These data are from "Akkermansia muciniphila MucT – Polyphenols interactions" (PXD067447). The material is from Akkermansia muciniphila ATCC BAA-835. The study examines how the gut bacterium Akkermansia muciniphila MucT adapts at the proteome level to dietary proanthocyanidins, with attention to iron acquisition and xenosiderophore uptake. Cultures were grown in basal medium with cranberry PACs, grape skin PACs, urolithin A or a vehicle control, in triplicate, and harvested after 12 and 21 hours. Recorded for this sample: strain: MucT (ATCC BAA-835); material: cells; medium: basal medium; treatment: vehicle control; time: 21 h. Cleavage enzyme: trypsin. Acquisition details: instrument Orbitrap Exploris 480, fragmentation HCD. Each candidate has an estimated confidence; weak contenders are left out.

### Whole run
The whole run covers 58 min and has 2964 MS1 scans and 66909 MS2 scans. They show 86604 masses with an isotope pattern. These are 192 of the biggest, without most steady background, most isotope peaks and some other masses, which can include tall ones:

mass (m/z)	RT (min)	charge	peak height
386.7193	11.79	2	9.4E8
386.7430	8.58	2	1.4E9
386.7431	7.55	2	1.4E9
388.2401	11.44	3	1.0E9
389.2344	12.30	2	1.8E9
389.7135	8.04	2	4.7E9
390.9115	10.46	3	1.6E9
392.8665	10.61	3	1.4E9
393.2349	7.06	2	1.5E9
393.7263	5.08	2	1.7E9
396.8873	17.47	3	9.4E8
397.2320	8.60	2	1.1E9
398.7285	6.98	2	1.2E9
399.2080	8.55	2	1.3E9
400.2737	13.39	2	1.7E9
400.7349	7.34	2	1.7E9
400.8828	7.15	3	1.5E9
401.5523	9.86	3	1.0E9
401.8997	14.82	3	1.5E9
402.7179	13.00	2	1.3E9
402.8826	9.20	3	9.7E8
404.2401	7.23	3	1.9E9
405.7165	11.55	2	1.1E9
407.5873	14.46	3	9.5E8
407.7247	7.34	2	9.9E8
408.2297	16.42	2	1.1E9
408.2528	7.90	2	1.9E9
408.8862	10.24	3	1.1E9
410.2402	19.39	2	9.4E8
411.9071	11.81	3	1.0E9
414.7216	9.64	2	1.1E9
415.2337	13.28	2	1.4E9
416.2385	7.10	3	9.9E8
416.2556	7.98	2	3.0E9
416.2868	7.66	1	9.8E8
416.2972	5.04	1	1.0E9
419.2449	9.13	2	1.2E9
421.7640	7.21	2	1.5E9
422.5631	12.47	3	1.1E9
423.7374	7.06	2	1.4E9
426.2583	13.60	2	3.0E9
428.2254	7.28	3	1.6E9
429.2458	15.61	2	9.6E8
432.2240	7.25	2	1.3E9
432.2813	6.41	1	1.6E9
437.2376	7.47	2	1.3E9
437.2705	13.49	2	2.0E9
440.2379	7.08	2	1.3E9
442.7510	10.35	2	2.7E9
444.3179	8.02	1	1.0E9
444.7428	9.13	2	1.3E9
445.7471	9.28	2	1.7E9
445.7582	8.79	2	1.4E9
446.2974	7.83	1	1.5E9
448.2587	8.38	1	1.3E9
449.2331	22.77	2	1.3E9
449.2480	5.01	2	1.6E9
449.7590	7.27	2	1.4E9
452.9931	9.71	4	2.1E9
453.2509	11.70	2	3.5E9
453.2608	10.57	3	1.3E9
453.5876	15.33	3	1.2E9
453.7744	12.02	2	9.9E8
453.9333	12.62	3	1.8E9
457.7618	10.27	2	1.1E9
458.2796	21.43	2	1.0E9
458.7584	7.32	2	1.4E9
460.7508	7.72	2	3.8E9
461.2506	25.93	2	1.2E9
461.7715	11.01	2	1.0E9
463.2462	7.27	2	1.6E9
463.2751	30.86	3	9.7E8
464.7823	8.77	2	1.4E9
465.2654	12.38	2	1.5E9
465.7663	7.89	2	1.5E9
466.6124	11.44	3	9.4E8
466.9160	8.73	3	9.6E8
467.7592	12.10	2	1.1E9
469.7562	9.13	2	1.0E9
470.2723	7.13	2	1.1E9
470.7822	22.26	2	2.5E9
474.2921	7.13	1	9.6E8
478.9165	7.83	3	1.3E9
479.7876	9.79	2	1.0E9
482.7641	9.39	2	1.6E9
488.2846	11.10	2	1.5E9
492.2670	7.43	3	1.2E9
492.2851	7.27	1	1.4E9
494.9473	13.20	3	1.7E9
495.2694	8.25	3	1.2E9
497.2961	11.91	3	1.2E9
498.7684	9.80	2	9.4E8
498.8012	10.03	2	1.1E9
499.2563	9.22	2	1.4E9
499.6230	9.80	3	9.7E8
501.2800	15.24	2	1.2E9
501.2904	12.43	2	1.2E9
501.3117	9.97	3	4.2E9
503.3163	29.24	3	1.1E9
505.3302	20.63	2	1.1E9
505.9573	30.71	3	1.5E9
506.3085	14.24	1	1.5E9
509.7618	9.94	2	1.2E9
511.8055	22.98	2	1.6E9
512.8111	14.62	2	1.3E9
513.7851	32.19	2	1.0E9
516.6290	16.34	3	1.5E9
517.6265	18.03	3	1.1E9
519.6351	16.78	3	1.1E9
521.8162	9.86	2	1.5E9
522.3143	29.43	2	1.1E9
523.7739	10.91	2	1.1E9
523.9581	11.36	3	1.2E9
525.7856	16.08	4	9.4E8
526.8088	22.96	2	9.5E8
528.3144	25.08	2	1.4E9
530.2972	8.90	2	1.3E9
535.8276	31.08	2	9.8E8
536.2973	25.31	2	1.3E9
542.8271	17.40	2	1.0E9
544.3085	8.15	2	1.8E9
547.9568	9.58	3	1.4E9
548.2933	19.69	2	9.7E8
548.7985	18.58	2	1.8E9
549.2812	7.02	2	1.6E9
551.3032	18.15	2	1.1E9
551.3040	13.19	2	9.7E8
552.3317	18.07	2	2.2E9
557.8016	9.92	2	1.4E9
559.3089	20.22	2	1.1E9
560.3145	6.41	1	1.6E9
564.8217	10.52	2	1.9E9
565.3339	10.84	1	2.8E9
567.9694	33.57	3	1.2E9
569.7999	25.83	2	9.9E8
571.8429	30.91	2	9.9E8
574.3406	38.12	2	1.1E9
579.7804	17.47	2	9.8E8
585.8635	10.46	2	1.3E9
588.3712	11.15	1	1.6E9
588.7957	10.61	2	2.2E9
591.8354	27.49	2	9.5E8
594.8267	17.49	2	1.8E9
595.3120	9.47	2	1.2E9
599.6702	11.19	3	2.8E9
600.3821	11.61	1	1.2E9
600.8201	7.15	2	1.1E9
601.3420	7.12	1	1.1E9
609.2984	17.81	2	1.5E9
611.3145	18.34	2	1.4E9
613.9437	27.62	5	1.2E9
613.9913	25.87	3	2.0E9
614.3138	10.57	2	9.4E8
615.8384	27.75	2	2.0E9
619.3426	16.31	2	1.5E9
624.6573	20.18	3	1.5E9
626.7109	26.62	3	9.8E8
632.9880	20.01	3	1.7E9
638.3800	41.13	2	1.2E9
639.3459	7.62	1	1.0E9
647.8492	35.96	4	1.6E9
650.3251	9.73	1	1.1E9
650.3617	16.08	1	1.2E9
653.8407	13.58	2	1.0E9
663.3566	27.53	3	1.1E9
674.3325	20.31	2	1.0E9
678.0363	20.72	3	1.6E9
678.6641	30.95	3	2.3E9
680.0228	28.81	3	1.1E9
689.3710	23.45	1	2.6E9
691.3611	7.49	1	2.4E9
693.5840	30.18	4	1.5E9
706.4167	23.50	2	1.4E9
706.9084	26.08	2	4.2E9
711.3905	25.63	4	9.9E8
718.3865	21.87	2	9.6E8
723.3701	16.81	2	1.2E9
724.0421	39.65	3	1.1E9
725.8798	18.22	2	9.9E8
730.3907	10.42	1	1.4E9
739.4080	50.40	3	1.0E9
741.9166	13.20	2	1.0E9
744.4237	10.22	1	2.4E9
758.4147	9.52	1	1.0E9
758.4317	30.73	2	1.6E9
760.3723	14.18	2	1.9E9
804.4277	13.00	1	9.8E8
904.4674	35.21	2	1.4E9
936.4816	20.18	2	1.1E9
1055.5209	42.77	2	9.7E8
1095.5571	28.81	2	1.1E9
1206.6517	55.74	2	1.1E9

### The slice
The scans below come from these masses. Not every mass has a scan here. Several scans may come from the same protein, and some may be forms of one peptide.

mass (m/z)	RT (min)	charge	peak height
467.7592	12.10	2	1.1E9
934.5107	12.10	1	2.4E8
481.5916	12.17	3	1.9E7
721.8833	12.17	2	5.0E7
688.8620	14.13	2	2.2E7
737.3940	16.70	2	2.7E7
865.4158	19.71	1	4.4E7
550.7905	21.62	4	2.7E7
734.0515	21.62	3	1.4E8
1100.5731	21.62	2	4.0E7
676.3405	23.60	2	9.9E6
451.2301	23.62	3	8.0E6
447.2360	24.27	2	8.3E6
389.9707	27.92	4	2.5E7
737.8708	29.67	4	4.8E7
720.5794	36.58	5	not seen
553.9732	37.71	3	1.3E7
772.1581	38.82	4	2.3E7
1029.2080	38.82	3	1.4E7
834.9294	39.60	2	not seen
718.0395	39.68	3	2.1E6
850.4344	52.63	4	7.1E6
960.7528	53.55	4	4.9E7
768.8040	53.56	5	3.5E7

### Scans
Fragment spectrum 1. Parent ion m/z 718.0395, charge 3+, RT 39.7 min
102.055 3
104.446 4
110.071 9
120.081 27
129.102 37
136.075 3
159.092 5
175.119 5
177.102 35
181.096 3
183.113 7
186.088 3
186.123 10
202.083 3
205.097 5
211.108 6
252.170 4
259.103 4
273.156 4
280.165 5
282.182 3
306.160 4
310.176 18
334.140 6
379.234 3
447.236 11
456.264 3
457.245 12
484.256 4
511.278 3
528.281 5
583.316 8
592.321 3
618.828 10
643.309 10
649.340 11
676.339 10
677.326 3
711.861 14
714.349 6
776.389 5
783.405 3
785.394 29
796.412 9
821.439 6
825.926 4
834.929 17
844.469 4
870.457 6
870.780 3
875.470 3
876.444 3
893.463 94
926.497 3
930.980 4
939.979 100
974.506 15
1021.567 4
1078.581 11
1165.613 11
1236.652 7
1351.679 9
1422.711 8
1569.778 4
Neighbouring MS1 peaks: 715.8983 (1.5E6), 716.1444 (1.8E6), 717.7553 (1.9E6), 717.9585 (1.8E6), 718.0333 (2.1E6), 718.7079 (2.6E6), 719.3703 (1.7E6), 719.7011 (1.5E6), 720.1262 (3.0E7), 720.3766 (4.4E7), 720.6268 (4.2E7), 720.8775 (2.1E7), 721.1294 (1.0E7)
Possible identities:
1. GFPT[Dehydrated]VVFADASGKPFGGFVGGR (0.80)
Assigned peaks:
893.463  y9
177.102  a2
785.394  y16^2
120.081  immonium F
834.929  y17^2
974.506  y20^2
711.861  y15^2
1078.581  y11
447.236  y9^2
649.340  y7
1165.613  y12
186.123  GK internal
618.828  y13^2
676.339  y14^2
1351.679  y14
796.412  y8
1422.711  y15
1236.652  y13
183.113  T[Dehydrated]V internal
334.140  FAD internal
776.389  y16-H2O^2
205.097  b2
280.165  PT[Dehydrated]V internal
175.119  y1
484.256  b5
1021.567  y10
1569.778  y16
273.156  SGK internal
825.926  y17-H2O^2
876.444  y9-NH3
181.096  PT[Dehydrated] internal
511.278  y10^2
456.264  a5
592.321  y6
379.234  PT[Dehydrated]VV internal
282.182  T[Dehydrated]VV internal

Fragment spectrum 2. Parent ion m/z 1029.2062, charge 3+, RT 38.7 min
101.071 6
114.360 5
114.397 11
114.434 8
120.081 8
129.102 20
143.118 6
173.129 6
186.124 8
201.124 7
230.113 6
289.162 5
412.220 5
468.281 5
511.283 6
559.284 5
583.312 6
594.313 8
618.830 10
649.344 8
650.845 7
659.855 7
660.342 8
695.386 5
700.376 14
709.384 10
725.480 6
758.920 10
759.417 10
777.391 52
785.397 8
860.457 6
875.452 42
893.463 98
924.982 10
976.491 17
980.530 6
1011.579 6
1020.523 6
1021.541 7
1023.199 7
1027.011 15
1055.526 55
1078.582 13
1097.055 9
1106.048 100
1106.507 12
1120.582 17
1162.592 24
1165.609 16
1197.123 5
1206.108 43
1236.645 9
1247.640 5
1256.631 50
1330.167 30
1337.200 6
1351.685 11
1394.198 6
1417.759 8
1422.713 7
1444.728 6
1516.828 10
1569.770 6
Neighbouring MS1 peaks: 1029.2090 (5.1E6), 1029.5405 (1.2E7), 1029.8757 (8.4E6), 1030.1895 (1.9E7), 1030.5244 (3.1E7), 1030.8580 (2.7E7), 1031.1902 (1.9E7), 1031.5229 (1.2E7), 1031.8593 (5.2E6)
Possible identities:
1. LAQQYGVRGFPTVVFADASGKPFGGFVGGR (0.90)
Assigned peaks:
893.463  y9
875.452  y18-H2O^2
1120.582  b10
1165.609  y12
700.376  b13-H2O^2
1078.582  y11
1351.685  y14
618.830  y13^2
709.384  b13^2
1516.828  b14
759.417  b14^2+i
758.920  b14^2
1236.645  y13
1417.759  b13
785.397  y16^2
120.081  immonium F
649.344  y7
1422.713  y15
1023.199  p-H2O^3
659.855  b12^2
1021.541  y10
650.845  b12-H2O^2
1569.770  y16
583.312  y12^2
101.071  immonium Q
511.283  y10^2
289.162  y3
1247.640  b24^2

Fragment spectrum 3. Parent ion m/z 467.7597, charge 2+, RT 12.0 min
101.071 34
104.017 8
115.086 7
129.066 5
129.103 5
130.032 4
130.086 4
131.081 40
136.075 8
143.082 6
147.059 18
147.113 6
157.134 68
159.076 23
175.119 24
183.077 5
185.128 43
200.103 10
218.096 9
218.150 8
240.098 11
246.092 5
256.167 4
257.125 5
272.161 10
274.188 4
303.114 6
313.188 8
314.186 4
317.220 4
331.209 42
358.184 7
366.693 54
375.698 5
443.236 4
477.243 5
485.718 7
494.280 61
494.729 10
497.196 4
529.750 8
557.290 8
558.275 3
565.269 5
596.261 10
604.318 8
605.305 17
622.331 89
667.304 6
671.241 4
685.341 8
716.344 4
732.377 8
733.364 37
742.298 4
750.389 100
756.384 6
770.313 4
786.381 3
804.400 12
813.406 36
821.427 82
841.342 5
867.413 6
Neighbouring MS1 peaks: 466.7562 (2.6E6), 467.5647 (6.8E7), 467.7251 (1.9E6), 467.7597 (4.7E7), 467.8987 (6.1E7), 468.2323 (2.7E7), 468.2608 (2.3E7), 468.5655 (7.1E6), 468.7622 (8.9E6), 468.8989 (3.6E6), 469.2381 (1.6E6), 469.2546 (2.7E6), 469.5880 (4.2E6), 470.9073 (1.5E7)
Possible identities:
1. LAQQYGVR (0.99)
Assigned peaks:
750.389  y6
622.331  y5
821.427  y7
157.134  a2
185.128  b2
331.209  y3
733.364  y6-NH3
101.071  immonium Q
175.119  y1
605.305  y5-NH3
804.400  y7-NH3
200.103  AQ internal
136.075  immonium Y
313.188  b3
375.698  y6^2
257.125  QQ internal
477.243  y4-NH3
274.188  y2
314.186  y3-NH3

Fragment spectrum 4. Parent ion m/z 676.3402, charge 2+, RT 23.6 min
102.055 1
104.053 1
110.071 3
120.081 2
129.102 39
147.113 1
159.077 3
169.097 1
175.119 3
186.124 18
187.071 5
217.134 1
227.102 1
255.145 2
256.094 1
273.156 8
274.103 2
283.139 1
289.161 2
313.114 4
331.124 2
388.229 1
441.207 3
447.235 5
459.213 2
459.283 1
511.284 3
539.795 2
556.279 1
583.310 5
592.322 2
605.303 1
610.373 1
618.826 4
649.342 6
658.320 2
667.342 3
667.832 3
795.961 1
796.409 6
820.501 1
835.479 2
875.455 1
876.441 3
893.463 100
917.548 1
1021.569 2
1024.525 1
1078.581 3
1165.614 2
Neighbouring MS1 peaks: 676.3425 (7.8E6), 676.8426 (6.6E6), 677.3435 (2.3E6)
Compared with scan 2, this peptide measures about 1733.93 Da lighter. The peaks in common include scan 2's y3, y7, y9, y10^2, y11, y12, y12^2 and y13^2.
Possible identities:
1. DASGKPFGGFVGGR (0.99)
Assigned peaks:
893.463  y9
186.124  GK internal
273.156  SGK internal
649.342  y7
796.409  y8
187.071  b2
583.310  y12^2
447.235  y9^2
313.114  b4-H2O
618.826  y13^2
511.284  y10^2
667.832  p-NH3^2
876.441  y9-NH3
441.207  b5-H2O
159.077  a2
175.119  y1
667.342  p-H2O^2
1078.581  y11
274.103  b3
539.795  y11^2
459.213  b5
120.081  immonium F
1021.569  y10
331.124  b4
1165.614  y12
255.145  SGK-H2O internal
289.161  y3
592.322  y6
556.279  b6
256.094  b3-H2O
388.229  y4

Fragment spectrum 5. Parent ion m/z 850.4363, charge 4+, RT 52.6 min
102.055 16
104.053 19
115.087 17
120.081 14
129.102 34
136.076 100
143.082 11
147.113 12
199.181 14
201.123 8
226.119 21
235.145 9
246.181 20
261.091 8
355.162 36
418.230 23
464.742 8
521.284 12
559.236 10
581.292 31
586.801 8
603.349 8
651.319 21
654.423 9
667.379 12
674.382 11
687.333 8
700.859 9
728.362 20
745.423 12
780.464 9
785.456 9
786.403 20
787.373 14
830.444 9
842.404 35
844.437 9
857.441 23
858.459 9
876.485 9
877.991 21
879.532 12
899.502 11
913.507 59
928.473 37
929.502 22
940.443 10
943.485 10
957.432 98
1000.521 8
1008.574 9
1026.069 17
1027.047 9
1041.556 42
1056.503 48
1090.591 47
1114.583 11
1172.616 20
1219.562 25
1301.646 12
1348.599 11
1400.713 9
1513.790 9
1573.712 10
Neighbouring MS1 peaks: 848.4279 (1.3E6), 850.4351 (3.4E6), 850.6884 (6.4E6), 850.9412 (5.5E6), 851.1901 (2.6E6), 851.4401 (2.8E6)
Possible identities:
1. AATDEAKVAALMEVLKLAPQEYVDNFYGDVK (0.99)
Assigned peaks:
136.076  immonium Y
957.432  y8
913.507  b18^2
1056.503  y9
1090.591  b21^2
1041.556  b11
928.473  b10
355.162  PQE internal
842.404  y7
129.102  y1-H2O
581.292  y5
1219.562  y10
857.441  b9
418.230  y4
877.991  b17^2
651.319  b13^2
226.119  b3-H2O
246.181  y2
728.362  y6
786.403  b8
104.053  immonium M
115.087  a2
1026.069  b20^2
102.055  immonium E
120.081  immonium F
787.373  y13^2
1301.646  b13
147.113  y1
521.284  b11^2
1348.599  y11
143.082  b2
559.236  b6
1573.712  y13
1513.790  b15
700.859  b14^2
1400.713  b14
261.091  ME internal
464.742  b10^2
687.333  b7
586.801  b12^2

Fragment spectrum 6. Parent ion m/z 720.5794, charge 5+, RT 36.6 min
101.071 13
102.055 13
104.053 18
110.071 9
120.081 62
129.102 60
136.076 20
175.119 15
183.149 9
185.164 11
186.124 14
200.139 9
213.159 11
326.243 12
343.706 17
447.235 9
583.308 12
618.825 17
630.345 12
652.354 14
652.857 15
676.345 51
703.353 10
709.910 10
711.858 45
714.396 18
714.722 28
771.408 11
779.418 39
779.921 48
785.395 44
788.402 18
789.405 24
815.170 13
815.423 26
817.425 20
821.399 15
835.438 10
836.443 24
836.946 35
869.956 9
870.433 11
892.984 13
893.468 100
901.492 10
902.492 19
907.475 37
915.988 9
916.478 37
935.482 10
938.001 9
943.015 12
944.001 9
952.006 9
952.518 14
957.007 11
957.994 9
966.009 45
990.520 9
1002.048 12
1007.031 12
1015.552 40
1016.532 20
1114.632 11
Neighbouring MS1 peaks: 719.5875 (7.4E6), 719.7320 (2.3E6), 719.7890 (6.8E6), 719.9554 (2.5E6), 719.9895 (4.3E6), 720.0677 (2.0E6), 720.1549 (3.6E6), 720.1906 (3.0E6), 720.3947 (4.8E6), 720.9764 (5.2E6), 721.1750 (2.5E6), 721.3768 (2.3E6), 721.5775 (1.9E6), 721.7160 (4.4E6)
Compared with scan 2, the neutral mass is about 513.26 Da heavier. Recurring here: scan 2's y9, y12^2, y13^2 and y16^2. Shifted by that mass, divided by the ion's charge: scan 2's b12^2 to 916.478 (b17^2 here), b13^2 to 966.009 (b18^2 here), b14^2 to 1015.552 (b19^2 here).
Possible identities:
1. AANEKLAQQYGVRGFPTVVFADASGKPFGGFVGGR (0.90)
Assigned peaks:
893.468  y9
120.081  immonium F
676.345  y14^2
966.009  b18^2
711.858  y15^2
785.395  y16^2
1015.552  b19^2
916.478  b17^2
907.475  b17-H2O^2
817.425  b15^2
136.076  immonium Y
788.402  b22^3
618.825  y13^2
175.119  y1
186.124  GK internal
101.071  immonium Q
102.055  immonium E
583.308  y12^2
1007.031  b19-NH3^2
957.007  b18-H2O^2
703.353  y15-NH3^2
447.235  y9^2

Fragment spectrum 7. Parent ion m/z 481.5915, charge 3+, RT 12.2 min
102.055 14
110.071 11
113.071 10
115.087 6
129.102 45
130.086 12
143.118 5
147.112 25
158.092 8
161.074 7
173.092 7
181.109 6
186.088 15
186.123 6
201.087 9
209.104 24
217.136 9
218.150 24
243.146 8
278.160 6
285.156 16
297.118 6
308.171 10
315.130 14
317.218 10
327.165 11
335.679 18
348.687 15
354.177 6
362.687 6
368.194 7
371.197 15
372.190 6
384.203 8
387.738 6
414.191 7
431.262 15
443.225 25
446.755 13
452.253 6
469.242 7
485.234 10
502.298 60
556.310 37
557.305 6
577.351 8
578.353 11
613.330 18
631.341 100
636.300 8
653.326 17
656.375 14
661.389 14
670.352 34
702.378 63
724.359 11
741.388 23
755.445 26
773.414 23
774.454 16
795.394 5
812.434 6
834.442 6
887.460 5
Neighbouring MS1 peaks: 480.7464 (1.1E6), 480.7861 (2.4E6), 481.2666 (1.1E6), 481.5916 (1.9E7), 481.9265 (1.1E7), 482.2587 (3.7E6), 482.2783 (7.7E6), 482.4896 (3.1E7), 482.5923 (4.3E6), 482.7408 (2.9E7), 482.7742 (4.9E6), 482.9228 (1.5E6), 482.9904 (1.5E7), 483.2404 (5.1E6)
Possible identities:
1. NKEALNAAEANVAK (0.99)
Assigned peaks:
631.341  y6
702.378  y7
502.298  y5
129.102  y1-H2O
556.310  b5
670.352  b6
443.225  b4
147.112  y1
218.150  y2
773.414  y8
741.388  b7
335.679  b6^2
613.330  y6-H2O
653.326  b6-NH3
285.156  ANV internal
186.088  NA internal
431.262  y4
371.197  b7^2
102.055  immonium E
315.130  EAN internal
130.086  y1-NH3
724.359  b7-NH3
327.165  b6-NH3^2
113.071  b2-H2O^2
317.218  y3
201.087  EA internal
158.092  NA-CO internal
243.146  b2
173.092  EA-CO internal
354.177  b3-H2O
372.190  b3
297.118  EAN-H2O internal
362.687  b7-NH3^2
812.434  b8
795.394  b8-NH3
887.460  y9

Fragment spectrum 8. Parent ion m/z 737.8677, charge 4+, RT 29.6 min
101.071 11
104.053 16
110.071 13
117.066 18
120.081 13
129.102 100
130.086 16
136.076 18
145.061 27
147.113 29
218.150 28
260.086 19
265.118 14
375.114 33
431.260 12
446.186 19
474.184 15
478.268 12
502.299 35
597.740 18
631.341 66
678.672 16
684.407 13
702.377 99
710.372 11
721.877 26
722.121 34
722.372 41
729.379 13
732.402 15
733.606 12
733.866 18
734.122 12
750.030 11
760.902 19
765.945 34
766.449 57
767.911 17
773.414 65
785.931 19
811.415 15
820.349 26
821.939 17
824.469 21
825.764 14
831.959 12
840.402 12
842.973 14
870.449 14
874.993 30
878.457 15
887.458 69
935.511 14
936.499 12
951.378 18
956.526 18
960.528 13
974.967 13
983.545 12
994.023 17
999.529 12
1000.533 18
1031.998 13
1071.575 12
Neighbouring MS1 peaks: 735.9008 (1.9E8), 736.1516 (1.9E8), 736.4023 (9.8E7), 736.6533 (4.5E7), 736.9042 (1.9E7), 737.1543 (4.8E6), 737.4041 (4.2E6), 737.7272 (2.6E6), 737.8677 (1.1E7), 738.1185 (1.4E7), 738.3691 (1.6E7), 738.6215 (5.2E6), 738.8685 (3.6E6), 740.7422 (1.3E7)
Relative to scan 7, this peptide measures about 1505.69 Da heavier. Recurring here: scan 7's y1, y2, y4, y5, y6, y7, y8 and y9.
Possible identities:
1. SGDDVM[Oxidation]KAMQDALKNKEALNAAEANVAK (0.85)
2. SGDDVMKAM[Oxidation]QDALKNKEALNAAEANVAK (0.10)
Localization is not certain.
Assigned peaks, taking the likeliest candidate:
129.102  y1-H2O
702.377  y7
887.458  y9
631.341  y6
773.414  y8
722.372  y14^2+i
502.299  y5
375.114  b4
147.113  y1
218.150  y2
145.061  b2
721.877  y14^2
820.349  b8
446.186  a5
260.086  b3
785.931  y15^2
117.066  a2
951.378  b9
597.740  b11^2
1000.533  y10
104.053  immonium M
130.086  y1-NH3
474.184  b5
935.511  y18^2
825.764  y23^3
974.967  b18^2
1071.575  y11
733.606  p-NH3^4
431.260  y4
999.529  y19^2
101.071  immonium Q
710.372  y20^3

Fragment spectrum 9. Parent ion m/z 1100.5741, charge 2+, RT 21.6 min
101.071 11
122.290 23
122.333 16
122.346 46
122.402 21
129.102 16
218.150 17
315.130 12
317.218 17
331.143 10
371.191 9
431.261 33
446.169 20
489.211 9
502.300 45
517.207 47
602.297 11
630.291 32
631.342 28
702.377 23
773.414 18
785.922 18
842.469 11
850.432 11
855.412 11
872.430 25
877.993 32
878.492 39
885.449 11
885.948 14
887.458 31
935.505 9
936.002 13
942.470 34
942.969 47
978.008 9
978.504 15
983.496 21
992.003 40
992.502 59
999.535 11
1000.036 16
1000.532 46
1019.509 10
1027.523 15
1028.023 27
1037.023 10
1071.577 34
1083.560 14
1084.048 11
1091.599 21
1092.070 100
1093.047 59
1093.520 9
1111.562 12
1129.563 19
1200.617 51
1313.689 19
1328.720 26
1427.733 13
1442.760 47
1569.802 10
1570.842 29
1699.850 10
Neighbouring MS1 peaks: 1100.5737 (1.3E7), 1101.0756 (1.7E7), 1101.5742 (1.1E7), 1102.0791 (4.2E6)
Relative to scan 7, this peptide measures about 757.38 Da heavier. The peaks in common include scan 7's y2, y3, y4, y5, y6, y7, y8 and y9. Moved by the same mass: scan 7's b2 to 1000.532 (b9 here), b3 to 1129.563 (b10 here), b5 to 1313.689 (b12 here), b6 to 1427.733 (b13 here), b8 to 1569.802 (b15 here).
Possible identities:
1. AMQDALKNKEALNAAEANVAK (0.99)
Assigned peaks:
1092.070  p-NH3^2
992.502  b19^2+i
1442.760  y14
517.207  b5
942.969  b18^2+i
1000.532  b9
502.300  y5
992.003  b19^2
878.492  y17^2+i
1071.577  y11
942.470  b18^2
431.261  y4
630.291  b6
877.993  y17^2
887.458  y9
1570.842  y15
631.342  y6
1028.023  b20^2+i
1328.720  y13
872.430  b8
702.377  y7
983.496  b9-NH3
446.169  b4
1313.689  b12
1129.563  b10
785.922  y15^2
773.414  y8
317.218  y3
218.150  y2
129.102  y1-H2O
1000.036  y19^2+i
1027.523  b20^2
885.948  b17^2+i
936.002  y18^2+i
1427.733  b13
1111.562  b10-H2O
315.130  QDA internal
842.469  y16^2
999.535  y19^2
101.071  immonium Q
602.297  a6
885.449  b17^2
331.143  b3
1569.802  b15
935.505  y18^2
489.211  a5

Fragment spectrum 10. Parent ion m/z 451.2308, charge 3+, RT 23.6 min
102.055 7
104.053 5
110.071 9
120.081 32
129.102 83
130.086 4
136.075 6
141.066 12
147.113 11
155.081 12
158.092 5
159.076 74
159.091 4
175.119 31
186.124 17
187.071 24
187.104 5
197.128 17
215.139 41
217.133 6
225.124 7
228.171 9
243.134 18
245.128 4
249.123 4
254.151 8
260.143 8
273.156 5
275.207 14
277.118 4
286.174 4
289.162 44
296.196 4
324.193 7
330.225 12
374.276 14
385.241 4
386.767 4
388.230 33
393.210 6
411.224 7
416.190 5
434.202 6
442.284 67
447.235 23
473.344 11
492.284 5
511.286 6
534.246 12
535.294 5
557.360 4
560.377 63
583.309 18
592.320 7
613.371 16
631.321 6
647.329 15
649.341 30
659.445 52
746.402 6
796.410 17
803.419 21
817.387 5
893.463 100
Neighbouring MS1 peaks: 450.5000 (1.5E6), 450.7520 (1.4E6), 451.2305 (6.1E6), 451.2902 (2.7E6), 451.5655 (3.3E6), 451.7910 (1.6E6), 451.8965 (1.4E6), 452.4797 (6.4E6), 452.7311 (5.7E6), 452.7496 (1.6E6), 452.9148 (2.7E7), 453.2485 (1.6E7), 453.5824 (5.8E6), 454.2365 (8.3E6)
Same neutral mass as scan 4, at another charge and at about the same time. Recurring here: scan 4's y4, y6, y7, y8, y9, y9^2, y10^2 and y12^2.
Possible identities:
1. DASGKPFGGFVGGR (0.99)
Assigned peaks:
893.463  y9
159.076  a2
289.162  y3
388.230  y4
120.081  immonium F
175.119  y1
649.341  y7
187.071  b2
447.235  y9^2
583.309  y12^2
796.410  y8
186.124  GK internal
592.320  y6
217.133  PF-CO internal
511.286  y10^2
817.387  b9
158.092  y1-NH3
273.156  SGK internal
535.294  y5
245.128  PF internal

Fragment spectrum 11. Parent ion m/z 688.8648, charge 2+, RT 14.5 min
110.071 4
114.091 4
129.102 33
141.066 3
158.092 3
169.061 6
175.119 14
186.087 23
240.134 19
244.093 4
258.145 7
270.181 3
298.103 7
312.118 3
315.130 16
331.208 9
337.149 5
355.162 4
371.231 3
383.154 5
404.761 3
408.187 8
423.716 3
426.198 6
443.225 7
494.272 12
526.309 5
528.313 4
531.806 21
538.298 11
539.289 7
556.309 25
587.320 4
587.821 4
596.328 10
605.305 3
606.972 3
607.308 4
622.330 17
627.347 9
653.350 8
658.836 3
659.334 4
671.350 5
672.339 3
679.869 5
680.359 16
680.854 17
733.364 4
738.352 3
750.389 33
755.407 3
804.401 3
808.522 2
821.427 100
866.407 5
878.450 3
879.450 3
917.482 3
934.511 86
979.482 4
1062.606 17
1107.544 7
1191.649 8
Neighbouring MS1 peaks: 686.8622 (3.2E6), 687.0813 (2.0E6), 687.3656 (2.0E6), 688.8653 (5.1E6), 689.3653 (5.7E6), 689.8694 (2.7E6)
Compared with scan 3, the neutral mass is about 442.21 Da heavier. Shared peaks include scan 3's y1, y3, y5, y6 and y7. Shifted by that mass: that scan's b2 to 627.347 (b6 here), b3 to 755.407 (b7 here).
Possible identities:
1. ANEKLAQQYGVR (0.99)
Assigned peaks:
821.427  y7
934.511  y8
750.389  y6
556.309  b5
186.087  b2
531.806  y9^2
240.134  EK-H2O internal
622.330  y5
1062.606  y9
315.130  b3
680.359  p-NH3^2
175.119  y1
494.272  y4
538.298  b5-H2O
596.328  y10^2
331.208  y3
627.347  b6
1191.649  y10
653.350  y11^2
258.145  EK internal
298.103  b3-NH3
443.225  b4
426.198  b4-NH3
169.061  b2-NH3
679.869  p-H2O^2
528.313  a5
244.093  NE internal
733.364  y6-NH3
587.821  y10-H2O^2+i
587.320  y10-H2O^2
804.401  y7-NH3
158.092  a2
917.482  y8-NH3
605.305  y5-NH3
371.231  EKL internal
755.407  b7

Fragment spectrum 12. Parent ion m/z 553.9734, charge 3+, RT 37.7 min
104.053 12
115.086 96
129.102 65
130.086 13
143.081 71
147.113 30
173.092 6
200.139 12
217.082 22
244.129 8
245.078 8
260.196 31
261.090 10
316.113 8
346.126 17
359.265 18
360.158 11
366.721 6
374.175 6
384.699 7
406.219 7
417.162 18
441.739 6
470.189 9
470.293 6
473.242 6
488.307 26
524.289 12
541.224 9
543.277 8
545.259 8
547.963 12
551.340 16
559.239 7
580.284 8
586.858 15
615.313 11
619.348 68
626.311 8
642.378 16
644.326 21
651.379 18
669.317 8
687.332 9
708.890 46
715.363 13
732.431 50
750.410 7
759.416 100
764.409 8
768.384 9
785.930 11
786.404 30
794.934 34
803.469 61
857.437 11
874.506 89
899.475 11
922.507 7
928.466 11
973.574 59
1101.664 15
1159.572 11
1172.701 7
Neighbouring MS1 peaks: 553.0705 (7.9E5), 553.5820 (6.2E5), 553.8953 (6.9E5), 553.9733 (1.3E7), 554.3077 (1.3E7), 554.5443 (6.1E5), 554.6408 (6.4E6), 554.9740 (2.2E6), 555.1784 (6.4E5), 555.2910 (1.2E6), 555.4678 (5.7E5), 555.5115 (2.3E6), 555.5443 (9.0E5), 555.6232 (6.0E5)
Compared with scan 5, this peptide measures about 1738.82 Da lighter. Shared peaks include scan 5's b2, b6, b7, b8, b9, b10 and y1.
Possible identities:
1. AATDEAKVAALMEVLK (0.99)
Assigned peaks:
759.416  y14^2
115.086  a2
874.506  y8
143.081  b2
619.348  y5
129.102  y1-H2O
803.469  y7
973.574  y9
732.431  y6
708.890  y13^2
794.934  y15^2
260.196  y2
786.404  b8
147.113  y1
488.307  y4
217.082  TD internal
359.265  y3
417.162  ATDE internal
651.379  y12^2
346.126  TDE internal
642.378  y12-H2O^2
551.340  y10^2
586.858  y11^2
1101.664  y10
130.086  y1-NH3
104.053  immonium M
200.139  AK internal
547.963  p-H2O^3
360.158  MEV internal
785.930  y15-H2O^2
928.466  b10
857.437  b9
261.090  ME internal
470.189  b5-H2O
541.224  b6-H2O
687.332  b7
768.384  b8-H2O
244.129  b3
669.317  b7-H2O
245.078  DE internal
316.113  DEA internal
559.239  b6
1172.701  y11
384.699  b8-H2O^2
750.410  y14-H2O^2
173.092  AT internal
366.721  y6^2
470.293  y4-H2O
374.175  LME internal
473.242  LMEV internal

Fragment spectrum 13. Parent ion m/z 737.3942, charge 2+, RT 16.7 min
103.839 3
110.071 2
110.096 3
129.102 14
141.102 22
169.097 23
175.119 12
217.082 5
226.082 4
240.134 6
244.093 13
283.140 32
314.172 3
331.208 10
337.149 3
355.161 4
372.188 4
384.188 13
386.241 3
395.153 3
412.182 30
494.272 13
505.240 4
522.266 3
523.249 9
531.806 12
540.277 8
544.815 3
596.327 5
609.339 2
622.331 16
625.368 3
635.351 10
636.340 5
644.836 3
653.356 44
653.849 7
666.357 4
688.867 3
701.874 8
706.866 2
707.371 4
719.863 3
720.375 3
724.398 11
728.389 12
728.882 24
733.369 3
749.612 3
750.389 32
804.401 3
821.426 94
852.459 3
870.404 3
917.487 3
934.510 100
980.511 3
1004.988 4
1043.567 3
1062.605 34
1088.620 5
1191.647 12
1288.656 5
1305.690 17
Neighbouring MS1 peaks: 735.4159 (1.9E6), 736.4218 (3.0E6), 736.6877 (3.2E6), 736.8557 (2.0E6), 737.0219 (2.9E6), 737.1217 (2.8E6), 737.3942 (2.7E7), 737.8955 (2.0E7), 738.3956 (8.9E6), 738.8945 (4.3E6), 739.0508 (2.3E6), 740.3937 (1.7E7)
Compared with scan 11, the neutral mass is about 97.06 Da heavier. The peaks in common include scan 11's y5, y6, y7, y8, y9, y9^2, y10 and y10^2. Moved by the same mass: that scan's b2 to 283.140 (b3 here), b3 to 412.182 (b4 here), b4 to 540.277 (b5 here), b5 to 653.356 (b6 here), b6 to 724.398 (b7 here).
Possible identities:
1. [Delta:H(2)C(2)]-AANEKLAQQYGVR (0.85)
Assigned peaks:
934.510  y8
821.426  y7
653.356  b6
1062.605  y9
750.389  y6
283.140  b3
412.182  b4
728.882  p-NH3^2
169.097  b2
141.102  a2
1305.690  y11
622.331  y5
384.188  a4
244.093  NE internal
494.272  y4
1191.647  y10
728.389  p-H2O^2
531.806  y9^2
175.119  y1
724.398  b7
635.351  b6-H2O
331.208  y3
523.249  b5-NH3
540.277  b5
1288.656  y11-NH3
636.340  b6-NH3
596.327  y10^2
372.188  NEK internal
707.371  b7-NH3
226.082  NE-H2O internal
852.459  b8
644.836  y11-NH3^2
804.401  y7-NH3
917.487  y8-NH3
733.369  y6-NH3
625.368  a6
522.266  b5-H2O
980.511  b9
688.867  y12^2
395.153  b4-NH3

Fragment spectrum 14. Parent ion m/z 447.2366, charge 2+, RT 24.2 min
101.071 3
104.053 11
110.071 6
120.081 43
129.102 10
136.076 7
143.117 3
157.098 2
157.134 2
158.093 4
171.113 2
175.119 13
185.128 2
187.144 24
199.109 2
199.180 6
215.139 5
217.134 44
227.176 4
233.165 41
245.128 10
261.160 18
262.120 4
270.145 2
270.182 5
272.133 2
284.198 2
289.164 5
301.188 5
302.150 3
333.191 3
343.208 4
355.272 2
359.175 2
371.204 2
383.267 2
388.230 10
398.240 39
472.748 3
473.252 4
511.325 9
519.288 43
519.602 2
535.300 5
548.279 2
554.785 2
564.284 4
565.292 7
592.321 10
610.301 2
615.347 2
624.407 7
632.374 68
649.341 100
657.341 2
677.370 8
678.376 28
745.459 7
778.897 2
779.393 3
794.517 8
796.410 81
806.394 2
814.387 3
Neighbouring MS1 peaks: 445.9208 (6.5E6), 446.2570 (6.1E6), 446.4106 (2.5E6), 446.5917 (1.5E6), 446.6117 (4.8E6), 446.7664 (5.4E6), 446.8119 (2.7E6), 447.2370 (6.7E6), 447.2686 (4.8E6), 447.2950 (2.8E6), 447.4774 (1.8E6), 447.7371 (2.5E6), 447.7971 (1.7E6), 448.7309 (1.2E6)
Compared with scan 4, the neutral mass is about 458.21 Da lighter. Shared peaks include scan 4's y1, y3, y4, y6, y7 and y8.
Possible identities:
1. PFGGFVGGR (0.99)
Assigned peaks:
649.341  y7
796.410  y8
217.134  a2
120.081  immonium F
175.119  y1
592.321  y6
245.128  b2
388.230  y4
129.102  VG-CO internal
535.300  y5
289.164  y3
158.093  y1-NH3
262.120  FGG internal
302.150  b3
272.133  y3-NH3
157.098  VG internal
359.175  b4
371.204  y4-NH3

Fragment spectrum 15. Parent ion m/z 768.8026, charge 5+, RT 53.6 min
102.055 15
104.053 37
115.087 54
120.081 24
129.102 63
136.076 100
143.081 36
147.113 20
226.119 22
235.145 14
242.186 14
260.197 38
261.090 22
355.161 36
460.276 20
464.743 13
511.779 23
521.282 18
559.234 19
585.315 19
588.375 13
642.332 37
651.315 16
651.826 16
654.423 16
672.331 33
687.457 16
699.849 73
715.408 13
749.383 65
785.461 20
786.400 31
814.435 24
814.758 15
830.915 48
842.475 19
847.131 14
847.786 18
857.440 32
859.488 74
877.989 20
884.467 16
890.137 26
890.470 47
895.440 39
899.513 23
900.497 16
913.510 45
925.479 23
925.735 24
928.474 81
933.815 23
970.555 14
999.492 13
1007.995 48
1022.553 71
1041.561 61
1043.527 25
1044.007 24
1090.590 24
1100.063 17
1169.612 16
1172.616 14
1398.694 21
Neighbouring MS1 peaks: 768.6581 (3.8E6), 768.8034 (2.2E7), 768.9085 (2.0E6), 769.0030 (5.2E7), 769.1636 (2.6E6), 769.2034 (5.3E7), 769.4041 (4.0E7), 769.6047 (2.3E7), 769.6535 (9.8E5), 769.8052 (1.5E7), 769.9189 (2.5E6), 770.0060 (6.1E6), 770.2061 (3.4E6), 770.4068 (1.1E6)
Against scan 5, this peptide measures about 441.26 Da heavier. Recurring here: scan 5's b10^2, b11, b11^2, b13^2, b17^2, b18^2, b21^2 and y1. Moved by the same mass, divided by the ion's charge: that scan's y4 to 859.488 (y8 here), y5 to 1022.553 (y9 here), y6 to 1169.612 (y10 here), y8 to 1398.694 (y12 here), y13^2 to 1007.995 (y17^2 here).
Possible identities:
1. AATDEAKVAALMEVLKLAPQEYVDNFYGDVKAEIK (0.99)
Assigned peaks:
136.076  immonium Y
928.474  b10
859.488  y8
699.849  y12^2
1022.553  y9
749.383  y13^2
129.102  y1-H2O
1041.561  b11
115.087  a2
1007.995  y17^2
830.915  y14^2
890.470  y23^3+i
913.510  b18^2
895.440  y15^2
260.197  y2
642.332  y11^2
104.053  immonium M
143.081  b2
355.161  PQE internal
672.331  y17^3
857.440  b9
786.400  b8
890.137  y23^3
1043.527  y18^2
120.081  immonium F
1090.590  b21^2
933.815  y24^3
511.779  y9^2
261.090  ME internal
226.119  b3-H2O
1398.694  y12
877.989  b17^2
460.276  y4
147.113  y1
559.234  b6
842.475  y8-NH3
585.315  y10^2
521.282  b11^2
1100.063  y19^2
1169.612  y10
651.315  b13^2
814.758  b23^3
102.055  immonium E
242.186  y2-H2O
1172.616  b12
847.131  y22^3
588.375  y5
464.743  b10^2
999.492  y17-NH3^2

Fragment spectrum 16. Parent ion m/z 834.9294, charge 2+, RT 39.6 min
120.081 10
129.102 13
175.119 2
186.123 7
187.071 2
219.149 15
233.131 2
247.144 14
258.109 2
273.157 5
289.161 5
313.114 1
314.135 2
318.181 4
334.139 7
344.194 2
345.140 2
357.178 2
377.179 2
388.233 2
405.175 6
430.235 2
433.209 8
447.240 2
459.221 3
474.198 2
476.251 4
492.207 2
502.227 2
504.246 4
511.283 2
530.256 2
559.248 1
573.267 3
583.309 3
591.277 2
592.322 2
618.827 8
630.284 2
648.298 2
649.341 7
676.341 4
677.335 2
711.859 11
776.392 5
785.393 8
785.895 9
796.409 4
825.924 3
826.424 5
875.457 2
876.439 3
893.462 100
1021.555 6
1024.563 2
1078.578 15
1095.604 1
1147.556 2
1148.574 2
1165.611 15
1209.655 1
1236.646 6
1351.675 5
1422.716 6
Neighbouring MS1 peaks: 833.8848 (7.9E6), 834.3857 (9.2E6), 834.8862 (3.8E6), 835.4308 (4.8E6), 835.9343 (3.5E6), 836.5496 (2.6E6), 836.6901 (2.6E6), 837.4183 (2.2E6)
Against scan 10, the neutral mass is about 317.17 Da heavier. The peaks in common include that scan's y4, y6, y7, y8, y9, y9^2, y10^2 and y12^2. Shifted by that mass: scan 10's b2 to 504.246 (b5 here).
Possible identities:
1. VFADASGKPFGGFVGGR (0.99)
Assigned peaks:
893.462  y9
1165.611  y12
1078.578  y11
219.149  a2
247.144  b2
711.859  y15^2
120.081  immonium F
785.895  y16^2+i
785.393  y16^2
433.209  b4
618.827  y13^2
334.139  FAD internal
649.341  y7
186.123  GK internal
1236.646  y13
1021.555  y10
405.175  FADA internal
1422.716  y15
273.157  SGK internal
826.424  p-H2O^2+i
289.161  y3
776.392  b8
1351.675  y14
676.341  y14^2
476.251  a5
504.246  b5
318.181  b3
796.409  y8
583.309  y12^2
825.924  p-H2O^2
876.439  y9-NH3
573.267  b6-H2O
175.119  y1
344.194  ASGK internal
592.322  y6
648.298  b7
591.277  b6
388.233  y4
258.109  ADA internal
511.283  y10^2
447.240  y9^2
1148.574  y12-NH3
187.071  AD internal
630.284  b7-H2O
345.140  ADAS internal

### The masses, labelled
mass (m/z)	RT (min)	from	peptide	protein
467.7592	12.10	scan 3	LAQQYGVR	Thioredoxin domain (B2ULU7)
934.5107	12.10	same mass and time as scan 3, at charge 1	LAQQYGVR	Thioredoxin domain (B2ULU7)
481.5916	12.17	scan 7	NKEALNAAEANVAK	Thioredoxin domain (B2ULU7)
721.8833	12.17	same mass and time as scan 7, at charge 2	NKEALNAAEANVAK	Thioredoxin domain (B2ULU7)
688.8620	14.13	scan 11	ANEKLAQQYGVR	Thioredoxin domain (B2ULU7)
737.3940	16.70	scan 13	[Delta:H(2)C(2)]-AANEKLAQQYGVR	Thioredoxin domain (B2ULU7)
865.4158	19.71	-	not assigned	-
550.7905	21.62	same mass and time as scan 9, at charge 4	AMQDALKNKEALNAAEANVAK	Thioredoxin domain (B2ULU7)
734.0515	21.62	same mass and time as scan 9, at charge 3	AMQDALKNKEALNAAEANVAK	Thioredoxin domain (B2ULU7)
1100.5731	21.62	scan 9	AMQDALKNKEALNAAEANVAK	Thioredoxin domain (B2ULU7)
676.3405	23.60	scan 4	DASGKPFGGFVGGR	Thioredoxin domain (B2ULU7)
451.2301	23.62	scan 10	DASGKPFGGFVGGR	Thioredoxin domain (B2ULU7)
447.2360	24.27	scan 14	PFGGFVGGR	Thioredoxin domain (B2ULU7)
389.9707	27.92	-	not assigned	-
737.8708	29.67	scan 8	SGDDVM[Oxidation]KAMQDALKNKEALNAAEANVAK (site uncertain)	Thioredoxin domain (B2ULU7)
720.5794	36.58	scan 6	AANEKLAQQYGVRGFPTVVFADASGKPFGGFVGGR	Thioredoxin domain (B2ULU7)
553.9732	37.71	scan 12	AATDEAKVAALMEVLK	Thioredoxin domain (B2ULU7)
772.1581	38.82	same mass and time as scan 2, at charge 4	LAQQYGVRGFPTVVFADASGKPFGGFVGGR	Thioredoxin domain (B2ULU7)
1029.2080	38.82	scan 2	LAQQYGVRGFPTVVFADASGKPFGGFVGGR	Thioredoxin domain (B2ULU7)
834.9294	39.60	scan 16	VFADASGKPFGGFVGGR	Thioredoxin domain (B2ULU7)
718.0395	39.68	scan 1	GFPT[Dehydrated]VVFADASGKPFGGFVGGR (uncertain)	Thioredoxin domain (B2ULU7), if the peptide is right
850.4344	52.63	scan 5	AATDEAKVAALMEVLKLAPQEYVDNFYGDVK	Thioredoxin domain (B2ULU7)
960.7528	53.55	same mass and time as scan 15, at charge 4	AATDEAKVAALMEVLKLAPQEYVDNFYGDVKAEIK	Thioredoxin domain (B2ULU7)
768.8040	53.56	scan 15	AATDEAKVAALMEVLKLAPQEYVDNFYGDVKAEIK	Thioredoxin domain (B2ULU7)

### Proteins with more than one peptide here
- Scans 2, 3, 4, 5, 6, 7, 8, 9, 10, 11, 12, 13, 14, 15 and 16: 14 peptides of Thioredoxin domain (Amuc_0147, B2ULU7). These scans cover residues 94-191 of its 321 residues. Scan 1 may belong here too.